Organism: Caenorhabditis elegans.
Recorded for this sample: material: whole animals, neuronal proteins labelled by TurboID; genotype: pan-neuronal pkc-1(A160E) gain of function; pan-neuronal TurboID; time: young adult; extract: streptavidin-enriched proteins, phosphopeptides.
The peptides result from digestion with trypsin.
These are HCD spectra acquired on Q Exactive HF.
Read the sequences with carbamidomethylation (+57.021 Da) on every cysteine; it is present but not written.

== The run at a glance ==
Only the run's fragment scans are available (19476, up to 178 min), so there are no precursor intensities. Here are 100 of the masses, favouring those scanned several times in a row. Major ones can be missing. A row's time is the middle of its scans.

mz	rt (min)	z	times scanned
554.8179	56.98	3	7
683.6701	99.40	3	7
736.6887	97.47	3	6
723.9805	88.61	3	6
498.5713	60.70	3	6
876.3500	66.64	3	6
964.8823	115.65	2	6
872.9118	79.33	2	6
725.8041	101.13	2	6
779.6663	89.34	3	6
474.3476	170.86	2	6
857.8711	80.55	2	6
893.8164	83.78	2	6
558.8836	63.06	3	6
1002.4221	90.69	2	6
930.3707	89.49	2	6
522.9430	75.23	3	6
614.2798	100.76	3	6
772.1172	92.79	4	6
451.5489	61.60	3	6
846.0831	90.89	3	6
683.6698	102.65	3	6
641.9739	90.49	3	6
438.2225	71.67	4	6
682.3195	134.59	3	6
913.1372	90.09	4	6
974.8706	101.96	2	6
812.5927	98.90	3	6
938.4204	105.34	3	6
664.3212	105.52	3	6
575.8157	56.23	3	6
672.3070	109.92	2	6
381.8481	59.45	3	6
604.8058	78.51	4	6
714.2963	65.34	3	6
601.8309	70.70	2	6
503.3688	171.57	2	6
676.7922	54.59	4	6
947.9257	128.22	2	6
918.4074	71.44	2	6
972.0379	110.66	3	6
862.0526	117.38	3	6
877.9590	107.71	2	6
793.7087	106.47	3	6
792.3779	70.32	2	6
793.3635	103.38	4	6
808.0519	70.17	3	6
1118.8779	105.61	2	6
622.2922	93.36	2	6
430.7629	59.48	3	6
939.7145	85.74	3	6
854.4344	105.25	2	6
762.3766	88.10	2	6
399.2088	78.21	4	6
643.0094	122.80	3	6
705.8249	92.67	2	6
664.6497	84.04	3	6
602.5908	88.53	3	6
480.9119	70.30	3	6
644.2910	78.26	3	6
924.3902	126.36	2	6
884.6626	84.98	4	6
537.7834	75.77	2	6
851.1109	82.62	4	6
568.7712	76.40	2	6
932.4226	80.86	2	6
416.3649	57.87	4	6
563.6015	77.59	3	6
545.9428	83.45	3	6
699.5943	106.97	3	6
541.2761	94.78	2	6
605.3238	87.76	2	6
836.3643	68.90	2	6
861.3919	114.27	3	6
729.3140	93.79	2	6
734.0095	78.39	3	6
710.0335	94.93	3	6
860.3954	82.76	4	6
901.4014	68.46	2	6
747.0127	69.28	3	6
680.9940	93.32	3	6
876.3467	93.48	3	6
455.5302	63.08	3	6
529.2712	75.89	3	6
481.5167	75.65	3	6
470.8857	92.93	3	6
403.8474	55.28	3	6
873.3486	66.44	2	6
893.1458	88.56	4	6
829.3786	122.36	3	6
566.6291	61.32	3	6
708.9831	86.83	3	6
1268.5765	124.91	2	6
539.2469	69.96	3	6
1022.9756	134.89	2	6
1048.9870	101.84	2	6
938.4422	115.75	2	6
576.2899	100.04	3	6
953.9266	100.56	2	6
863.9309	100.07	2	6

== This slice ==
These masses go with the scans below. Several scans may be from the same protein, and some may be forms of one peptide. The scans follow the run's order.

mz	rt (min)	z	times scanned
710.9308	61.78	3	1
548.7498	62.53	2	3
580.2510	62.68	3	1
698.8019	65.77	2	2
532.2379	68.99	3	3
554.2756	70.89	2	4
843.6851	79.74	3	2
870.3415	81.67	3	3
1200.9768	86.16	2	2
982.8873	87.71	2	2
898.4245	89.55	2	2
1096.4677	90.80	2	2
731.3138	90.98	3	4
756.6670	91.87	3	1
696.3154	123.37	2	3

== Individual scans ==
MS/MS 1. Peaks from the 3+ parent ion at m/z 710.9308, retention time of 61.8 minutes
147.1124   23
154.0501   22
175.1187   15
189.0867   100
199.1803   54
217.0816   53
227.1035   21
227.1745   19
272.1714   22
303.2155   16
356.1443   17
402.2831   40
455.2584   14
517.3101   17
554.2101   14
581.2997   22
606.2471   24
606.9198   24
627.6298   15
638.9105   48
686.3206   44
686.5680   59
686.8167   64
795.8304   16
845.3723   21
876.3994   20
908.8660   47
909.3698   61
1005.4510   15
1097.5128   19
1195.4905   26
Fragment matches:
147.1124: y1
189.0867: a2
217.0816: b2
303.2155: y2
356.1443: internal EPE
402.2831: y3
517.3101: y4
554.2101: b5-H2O
638.9105: y15+++
795.8304: y13-H3PO4++
876.3994: y7
908.8660: y15-H3PO4++
909.3698: y15-H3PO4++ isotope
1005.4510: y8
Putative peptide: SEPEES[+79.9663]EEEEDDEDVRK
P(correct): 99%

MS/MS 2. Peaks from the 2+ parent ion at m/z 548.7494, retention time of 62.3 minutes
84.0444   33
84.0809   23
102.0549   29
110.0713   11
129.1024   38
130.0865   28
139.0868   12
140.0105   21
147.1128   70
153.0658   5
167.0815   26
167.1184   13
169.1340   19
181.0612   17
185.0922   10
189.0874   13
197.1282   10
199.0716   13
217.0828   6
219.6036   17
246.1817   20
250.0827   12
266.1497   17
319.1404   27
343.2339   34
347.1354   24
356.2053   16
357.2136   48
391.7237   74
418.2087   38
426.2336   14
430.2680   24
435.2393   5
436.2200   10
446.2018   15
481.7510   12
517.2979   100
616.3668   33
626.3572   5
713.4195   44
Fragment matches:
84.0444: Imm-E-H2O
84.0809: Imm-K-NH3
102.0549: a1
129.1024: y1-H2O
130.0865: y1-NH3
147.1128: y1
167.0815: internal SP-H2O
169.1340: internal PV-CO
185.0922: internal SP
189.0874: a2
197.1282: internal PV
199.0716: b2-H2O
217.0828: b2
246.1817: y2
343.2339: y3
357.2136: y7++
391.7237: y8-H3PO4++
430.2680: y4
435.2393: y9-H3PO4++
517.2979: y5
616.3668: y6
713.4195: y7
Putative peptide: ESS[+79.9663]PVSSPVK
P(correct): 98%

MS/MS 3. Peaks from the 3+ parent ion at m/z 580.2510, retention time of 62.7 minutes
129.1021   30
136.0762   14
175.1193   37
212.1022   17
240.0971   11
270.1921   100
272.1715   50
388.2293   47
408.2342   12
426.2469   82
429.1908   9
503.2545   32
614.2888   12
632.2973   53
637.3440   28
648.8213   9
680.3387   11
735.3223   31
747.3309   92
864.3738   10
Fragment matches:
175.1193: y1
212.1022: internal PN
270.1921: b2
388.2293: y3
426.2469: b4-H3PO4
429.1908: y7-H2O++
503.2545: y4
614.2888: y5-H2O
632.2973: y5
637.3440: b6-H3PO4
735.3223: b6
747.3309: y6
864.3738: b7
Putative peptide: RLSS[+79.9663]PNEQDEDNVR
P(correct): 75%
Lower-ranked matches: RLS[+79.9663]SPNEQDEDNVR, 20%

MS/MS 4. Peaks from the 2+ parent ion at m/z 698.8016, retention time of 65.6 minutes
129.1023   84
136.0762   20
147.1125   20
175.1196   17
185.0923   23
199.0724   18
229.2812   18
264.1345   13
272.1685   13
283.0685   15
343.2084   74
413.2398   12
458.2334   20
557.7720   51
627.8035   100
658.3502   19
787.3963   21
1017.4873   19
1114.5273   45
Fragment matches:
175.1196: y1
185.0923: b2-H3PO4
272.1685: y2
283.0685: b2
343.2084: y3
458.2334: y4
557.7720: y10++
658.3502: y6
787.3963: y7
1017.4873: y9
1114.5273: y10
Putative peptide: TT[+79.9663]PTEETVDAPR
P(correct): 85%
Lower-ranked matches: T[+79.9663]TPTEETVDAPR, 10%

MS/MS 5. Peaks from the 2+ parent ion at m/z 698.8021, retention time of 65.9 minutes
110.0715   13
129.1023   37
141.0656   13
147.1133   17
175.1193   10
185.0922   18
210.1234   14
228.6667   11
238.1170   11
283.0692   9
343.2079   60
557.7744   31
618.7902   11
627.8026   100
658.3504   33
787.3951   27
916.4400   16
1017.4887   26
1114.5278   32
The same precursor as scan 4 and at about the same time. Shared peaks include scan 4's b2, y1, y3, y6, y7, y9, y10 and y10++.
Fragment matches:
175.1193: y1
185.0922: b2-H3PO4
283.0692: b2
343.2079: y3
557.7744: y10++
658.3504: y6
787.3951: y7
916.4400: y8
1017.4887: y9
1114.5278: y10
Putative peptide: TT[+79.9663]PTEETVDAPR
P(correct): 80%
Lower-ranked matches: T[+79.9663]TPTEETVDAPR, 20%

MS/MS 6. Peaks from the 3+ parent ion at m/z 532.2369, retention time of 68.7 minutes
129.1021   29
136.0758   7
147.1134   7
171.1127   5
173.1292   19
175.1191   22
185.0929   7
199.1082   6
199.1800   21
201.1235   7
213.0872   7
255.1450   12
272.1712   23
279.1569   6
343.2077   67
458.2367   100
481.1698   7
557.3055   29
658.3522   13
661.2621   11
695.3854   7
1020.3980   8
Against scan 4, this peptide measures about 198.10 Da heavier. Shared peaks include that scan's y1, y2, y3, y4 and y6. Shifted by that mass: scan 4's b2 to 481.1698 (b4 here).
Fragment matches:
171.1127: a2
173.1292: internal TV-CO
175.1191: y1
199.1082: b2
201.1235: internal TV
255.1450: y2-NH3
272.1712: y2
279.1569: y5++
343.2077: y3
458.2367: y4
481.1698: b4
557.3055: y5
658.3522: y6
661.2621: b6-H2O
1020.3980: b9-H2O
Putative peptide: TPTT[+79.9663]PTEETVDAPR
P(correct): 55%
Lower-ranked matches: TPT[+79.9663]TPTEETVDAPR, 20%; T[+79.9663]PTTPTEETVDAPR, 15%; TPTTPT[+79.9663]EETVDAPR, 5%

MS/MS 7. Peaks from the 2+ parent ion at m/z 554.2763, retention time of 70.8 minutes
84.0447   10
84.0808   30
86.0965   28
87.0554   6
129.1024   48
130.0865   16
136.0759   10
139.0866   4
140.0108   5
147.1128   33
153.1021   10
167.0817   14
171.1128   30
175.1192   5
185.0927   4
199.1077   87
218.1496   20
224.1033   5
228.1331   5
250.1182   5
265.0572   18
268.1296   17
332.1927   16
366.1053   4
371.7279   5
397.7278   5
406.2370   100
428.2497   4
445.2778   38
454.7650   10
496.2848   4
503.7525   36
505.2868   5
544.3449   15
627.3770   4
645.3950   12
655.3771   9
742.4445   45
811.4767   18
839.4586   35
Fragment matches:
84.0808: Imm-K-NH3
86.0965: Imm-L/I
87.0554: Imm-N
129.1024: y1-H2O
130.0865: y1-NH3
147.1128: y1
171.1128: a2
199.1077: b2
218.1496: y2
228.1331: internal LN
265.0572: internal PS[+79.9663]
268.1296: b3-H3PO4
332.1927: y3
366.1053: b3
371.7279: y7++
406.2370: y8-H3PO4++
428.2497: y4-NH3
445.2778: y4
454.7650: y9-H3PO4++
503.7525: y9++
505.2868: precursor-H3PO4++
544.3449: y5
627.3770: y6-H2O
645.3950: y6
742.4445: y7
Putative peptide: TPS[+79.9663]PTVLNAK
P(correct): 99%

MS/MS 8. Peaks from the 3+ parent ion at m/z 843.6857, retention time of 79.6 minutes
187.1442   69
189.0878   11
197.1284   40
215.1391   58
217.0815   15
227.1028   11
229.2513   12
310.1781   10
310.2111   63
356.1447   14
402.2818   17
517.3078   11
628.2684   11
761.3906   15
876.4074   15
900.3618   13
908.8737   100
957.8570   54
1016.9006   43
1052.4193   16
Against scan 1, this peptide measures about 398.26 Da heavier. Shared peaks include scan 1's y3, y4 and y7.
Fragment matches:
187.1442: a2
189.0878: internal SE-CO
197.1284: b2-H2O
215.1391: b2
217.0815: internal SE
227.1028: internal EP
310.2111: b3-H2O
356.1447: internal EPE
402.2818: y3
517.3078: y4
761.3906: y6
876.4074: y7
908.8737: y15-H3PO4++
957.8570: y15++
1016.9006: y17-H3PO4++
1052.4193: y18-H3PO4++
Putative peptide: LTLASEPEES[+79.9663]EEEEDDEDVRK
P(correct): 90%

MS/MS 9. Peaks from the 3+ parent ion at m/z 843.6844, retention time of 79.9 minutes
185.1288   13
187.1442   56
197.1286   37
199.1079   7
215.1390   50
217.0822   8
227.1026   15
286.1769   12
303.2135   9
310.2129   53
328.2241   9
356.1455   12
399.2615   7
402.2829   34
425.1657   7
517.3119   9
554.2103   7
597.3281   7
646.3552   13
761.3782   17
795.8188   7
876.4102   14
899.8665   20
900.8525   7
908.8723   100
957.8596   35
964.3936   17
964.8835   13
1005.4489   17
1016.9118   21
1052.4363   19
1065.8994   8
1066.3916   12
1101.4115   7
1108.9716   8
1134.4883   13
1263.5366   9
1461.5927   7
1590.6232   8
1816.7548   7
Same precursor as scan 8 and at about the same time. The peaks in common include that scan's b2, y3, y4, y6, y7 and y15++.
Fragment matches:
185.1288: internal LA
187.1442: a2
197.1286: b2-H2O
199.1079: internal EP-CO
215.1390: b2
217.0822: internal SE
227.1026: internal EP
286.1769: internal TLA
303.2135: y2
310.2129: b3-H2O
328.2241: b3
356.1455: internal EPE
399.2615: b4
402.2829: y3
517.3119: y4
597.3281: b6-H2O
646.3552: y5
761.3782: y6
795.8188: y13-H3PO4++
876.4102: y7
908.8723: y15-H3PO4++
957.8596: y15++
1005.4489: y8
1016.9118: y17-H3PO4++
1052.4363: y18-H3PO4++
1065.8994: y17++
1066.3916: y17++ isotope
1101.4115: y18++
1108.9716: y19-H3PO4++
1134.4883: y9
1263.5366: y10
1461.5927: y12-H3PO4
1590.6232: y13-H3PO4
1816.7548: y15-H3PO4
Putative peptide: LTLASEPEES[+79.9663]EEEEDDEDVRK
P(correct): 99%

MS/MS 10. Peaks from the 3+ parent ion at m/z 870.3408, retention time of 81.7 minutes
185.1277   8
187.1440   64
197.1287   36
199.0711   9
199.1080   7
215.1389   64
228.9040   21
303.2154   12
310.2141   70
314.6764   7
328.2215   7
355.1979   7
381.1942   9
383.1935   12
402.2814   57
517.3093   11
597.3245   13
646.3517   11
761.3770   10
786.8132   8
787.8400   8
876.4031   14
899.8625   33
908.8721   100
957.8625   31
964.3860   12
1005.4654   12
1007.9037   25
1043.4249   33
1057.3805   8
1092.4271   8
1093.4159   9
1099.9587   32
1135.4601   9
Compared with scan 8, the neutral mass is about 79.97 Da heavier. Recurring here: that scan's b2, y3, y4, y6, y7 and y15++.
Fragment matches:
185.1277: internal LA
187.1440: a2
197.1287: b2-H2O
215.1389: b2
303.2154: y2
310.2141: b3-H2O
314.6764: y5-H2O++
328.2215: b3
381.1942: y6++
402.2814: y3
517.3093: y4
597.3245: b6-H3PO4
646.3517: y5
761.3770: y6
876.4031: y7
908.8721: y15-H3PO4++
957.8625: y15++
1005.4654: y8
1092.4271: y18-H3PO4++
Putative peptide: LTLAS[+79.9663]EPEES[+79.9663]EEEEDDEDVRK
P(correct): 98%

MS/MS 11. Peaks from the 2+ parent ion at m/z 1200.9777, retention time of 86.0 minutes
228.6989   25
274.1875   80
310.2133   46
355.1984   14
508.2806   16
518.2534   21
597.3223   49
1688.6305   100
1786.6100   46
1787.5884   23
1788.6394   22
Fragment matches:
274.1875: y2
310.2133: b3-H2O
518.2534: y4
597.3223: b6-H2O
1688.6305: y14-H3PO4
1786.6100: y14
Putative peptide: LTLASEPEES[+79.9663]EEEEDDEDVR
P(correct): 60%

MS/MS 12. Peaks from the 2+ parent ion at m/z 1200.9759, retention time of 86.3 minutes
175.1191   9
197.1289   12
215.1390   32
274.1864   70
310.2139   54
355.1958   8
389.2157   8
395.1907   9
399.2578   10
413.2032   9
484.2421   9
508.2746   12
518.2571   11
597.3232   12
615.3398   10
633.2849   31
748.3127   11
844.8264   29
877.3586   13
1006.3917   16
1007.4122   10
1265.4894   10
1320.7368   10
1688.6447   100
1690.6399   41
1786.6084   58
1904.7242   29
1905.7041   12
Against scan 9, this peptide measures about 128.09 Da lighter. Recurring here: that scan's b2 and b4. Moved by the same mass: that scan's y2 to 175.1191 (y1 here), y3 to 274.1864 (y2 here), y4 to 389.2157 (y3 here), y5 to 518.2571 (y4 here), y6 to 633.2849 (y5 here).
Fragment matches:
175.1191: y1
197.1289: b2-H2O
215.1390: b2
274.1864: y2
310.2139: b3-H2O
389.2157: y3
399.2578: b4
518.2571: y4
597.3232: b6-H2O
615.3398: b6
633.2849: y5
748.3127: y6
844.8264: y14-H3PO4++
877.3586: y7
1006.3917: y8
1688.6447: y14-H3PO4
1786.6084: y14
1904.7242: y16-H3PO4
Putative peptide: LTLASEPEES[+79.9663]EEEEDDEDVR
P(correct): 99%

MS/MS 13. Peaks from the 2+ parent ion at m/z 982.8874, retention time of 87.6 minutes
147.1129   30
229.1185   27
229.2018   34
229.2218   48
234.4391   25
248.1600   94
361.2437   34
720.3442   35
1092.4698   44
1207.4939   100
Fragment matches:
147.1129: y1
229.1185: b2
248.1600: y2
361.2437: y3
720.3442: y6
1092.4698: y9
1207.4939: y10
Putative peptide: LDFS[+79.9663]SQDEENDEDLTK
P(correct): 60%
Lower-ranked matches: LDFSS[+79.9663]QDEENDEDLTK, 25%

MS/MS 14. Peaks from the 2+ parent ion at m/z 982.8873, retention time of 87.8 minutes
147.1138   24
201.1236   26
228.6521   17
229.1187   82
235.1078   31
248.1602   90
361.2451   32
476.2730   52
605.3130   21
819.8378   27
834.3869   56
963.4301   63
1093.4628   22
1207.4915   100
Fragment matches:
147.1138: y1
201.1236: a2
229.1187: b2
248.1602: y2
361.2451: y3
476.2730: y4
605.3130: y5
819.8378: y14-H3PO4++
834.3869: y7
963.4301: y8
1207.4915: y10
Putative peptide: LDFS[+79.9663]SQDEENDEDLTK
P(correct): 75%
Lower-ranked matches: LDFSS[+79.9663]QDEENDEDLTK, 25%

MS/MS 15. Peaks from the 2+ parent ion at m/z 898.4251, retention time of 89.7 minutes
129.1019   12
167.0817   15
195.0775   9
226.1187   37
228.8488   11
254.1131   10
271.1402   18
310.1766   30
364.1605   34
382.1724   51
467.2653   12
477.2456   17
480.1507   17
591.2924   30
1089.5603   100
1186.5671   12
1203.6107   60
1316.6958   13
Fragment matches:
129.1019: y1-H2O
226.1187: internal PQ
254.1131: b3-H3PO4
310.1766: y2
382.1724: b4-H3PO4
480.1507: b4
1089.5603: y9
1203.6107: y10
1316.6958: y11
Putative peptide: SS[+79.9663]PQINPINNNNIYK
P(correct): 80%
Lower-ranked matches: S[+79.9663]SPQINPINNNNIYK, 10%

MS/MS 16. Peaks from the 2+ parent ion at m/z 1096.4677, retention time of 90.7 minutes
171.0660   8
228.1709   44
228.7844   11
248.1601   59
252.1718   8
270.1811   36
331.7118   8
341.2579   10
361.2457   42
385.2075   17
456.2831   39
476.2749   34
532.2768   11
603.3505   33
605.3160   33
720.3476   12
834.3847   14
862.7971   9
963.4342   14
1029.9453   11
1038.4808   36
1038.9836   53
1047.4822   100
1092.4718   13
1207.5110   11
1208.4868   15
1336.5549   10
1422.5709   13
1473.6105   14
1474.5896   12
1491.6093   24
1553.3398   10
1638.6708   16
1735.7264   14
Fragment matches:
228.1709: b2
248.1601: y2
341.2579: b3
361.2457: y3
456.2831: b4
476.2749: y4
603.3505: b5
605.3160: y5
720.3476: y6
834.3847: y7
963.4342: y8
1047.4822: precursor-H3PO4++
1092.4718: y9
1207.5110: y10
1422.5709: y12
1491.6093: y13-H3PO4
1638.6708: y14-H3PO4
Putative peptide: VKLDFS[+79.9663]SQDEENDEDLTK
P(correct): 75%
Lower-ranked matches: VKLDFSS[+79.9663]QDEENDEDLTK, 20%

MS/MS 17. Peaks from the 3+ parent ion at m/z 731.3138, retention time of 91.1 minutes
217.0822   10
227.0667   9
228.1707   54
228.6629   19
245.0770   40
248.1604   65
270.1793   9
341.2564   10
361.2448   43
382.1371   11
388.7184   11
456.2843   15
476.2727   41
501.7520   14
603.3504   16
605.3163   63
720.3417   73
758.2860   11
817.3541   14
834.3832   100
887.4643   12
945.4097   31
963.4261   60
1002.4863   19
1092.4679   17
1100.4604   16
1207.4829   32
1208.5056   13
Fragment matches:
217.0822: internal DE-CO
227.0667: internal DE-H2O
228.1707: b2
245.0770: internal DE
248.1604: y2
341.2564: b3
361.2448: y3
456.2843: b4
476.2727: y4
501.7520: b9-H3PO4++
603.3504: b5
605.3163: y5
720.3417: y6
817.3541: y7-NH3
834.3832: y7
887.4643: b8-H3PO4
945.4097: y8-H2O
963.4261: y8
1002.4863: b9-H3PO4
1092.4679: y9
1100.4604: b9
Putative peptide: VKLDFS[+79.9663]SQDEENDEDLTK
P(correct): 65%
Lower-ranked matches: VKLDFSS[+79.9663]QDEENDEDLTK, 35%

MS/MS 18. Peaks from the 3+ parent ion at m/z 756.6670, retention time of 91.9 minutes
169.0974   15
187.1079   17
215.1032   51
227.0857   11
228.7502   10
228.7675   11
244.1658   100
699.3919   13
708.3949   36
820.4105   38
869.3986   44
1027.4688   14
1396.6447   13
Fragment matches:
187.1079: a2
215.1032: b2
244.1658: y2
699.3919: y6-H3PO4
820.4105: y14-H3PO4++
869.3986: y14++
1027.4688: y17++
Putative peptide: VDSNDPNDSLREELCVT[+79.9663]PK
P(correct): 55%

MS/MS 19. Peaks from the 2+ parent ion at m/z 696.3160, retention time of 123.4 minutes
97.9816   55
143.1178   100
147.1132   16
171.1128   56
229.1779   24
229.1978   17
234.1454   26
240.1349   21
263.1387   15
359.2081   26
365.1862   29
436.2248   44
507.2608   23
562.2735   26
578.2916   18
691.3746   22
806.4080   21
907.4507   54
Fragment matches:
143.1178: a2
147.1132: y1
171.1128: b2
234.1454: y2
240.1349: b3-H3PO4
365.1862: y3
436.2248: y4
507.2608: y5
562.2735: y11-H3PO4++
578.2916: y6
691.3746: y7
806.4080: y8
907.4507: y9
Putative peptide: AVS[+79.9663]FTDLAAAMSK
P(correct): 99%

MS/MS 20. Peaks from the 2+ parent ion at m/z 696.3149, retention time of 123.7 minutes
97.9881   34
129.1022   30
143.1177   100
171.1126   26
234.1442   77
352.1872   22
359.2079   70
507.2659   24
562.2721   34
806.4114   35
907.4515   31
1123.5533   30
Same precursor as scan 19 and at about the same time. Recurring here: scan 19's b2, y2, y5, y8 and y9.
Fragment matches:
129.1022: y1-H2O
143.1177: a2
171.1126: b2
234.1442: y2
507.2659: y5
562.2721: y11-H3PO4++
806.4114: y8
907.4515: y9
1123.5533: y11-H3PO4
Putative peptide: AVS[+79.9663]FTDLAAAMSK
P(correct): 90%

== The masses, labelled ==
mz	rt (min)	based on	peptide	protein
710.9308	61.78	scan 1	SEPEES[+79.9663]EEEEDDEDVRK	F15G9.1
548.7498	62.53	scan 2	ESS[+79.9663]PVSSPVK	F15G9.1
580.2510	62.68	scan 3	RLSS[+79.9663]PNEQDEDNVR (site uncertain)	glna-1
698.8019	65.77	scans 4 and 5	TT[+79.9663]PTEETVDAPR (site uncertain)	F15G9.1
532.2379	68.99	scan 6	TPTT[+79.9663]PTEETVDAPR (site uncertain)	F15G9.1
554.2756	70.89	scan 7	TPS[+79.9663]PTVLNAK	F15G9.1
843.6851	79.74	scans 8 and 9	LTLASEPEES[+79.9663]EEEEDDEDVRK	F15G9.1
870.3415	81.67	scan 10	LTLAS[+79.9663]EPEES[+79.9663]EEEEDDEDVRK	F15G9.1
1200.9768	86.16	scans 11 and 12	LTLASEPEES[+79.9663]EEEEDDEDVR	F15G9.1
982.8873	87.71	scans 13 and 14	LDFS[+79.9663]SQDEENDEDLTK (site uncertain)	snt-1
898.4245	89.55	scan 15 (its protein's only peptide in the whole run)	SS[+79.9663]PQINPINNNNIYK (site uncertain)	acr-19 (rests on one peptide)
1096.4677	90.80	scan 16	VKLDFS[+79.9663]SQDEENDEDLTK (site uncertain)	snt-1
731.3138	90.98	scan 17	VKLDFS[+79.9663]SQDEENDEDLTK (site uncertain)	snt-1
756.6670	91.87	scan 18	VDSNDPNDSLREELCVT[+79.9663]PK (uncertain)	glna-1, if the peptide is right
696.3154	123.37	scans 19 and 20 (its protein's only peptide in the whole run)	AVS[+79.9663]FTDLAAAMSK	ZK370.4 (rests on one peptide)

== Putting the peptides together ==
- Scans 1, 2, 4, 5, 6, 7, 8, 9, 10 and 12: 7 peptides of Uncharacterized protein F15G9.1 (F15G9.1, Q10033). These scans cover residues 97-110, 137-157, 170-179 and 200-209 of its 279 residues. Scan 11 may belong here too.
- Scans 13, 14, 16 and 17: 2 peptides of Synaptotagmin-1 (snt-1, P34693). These scans cover residues 2-19 of its 441 residues.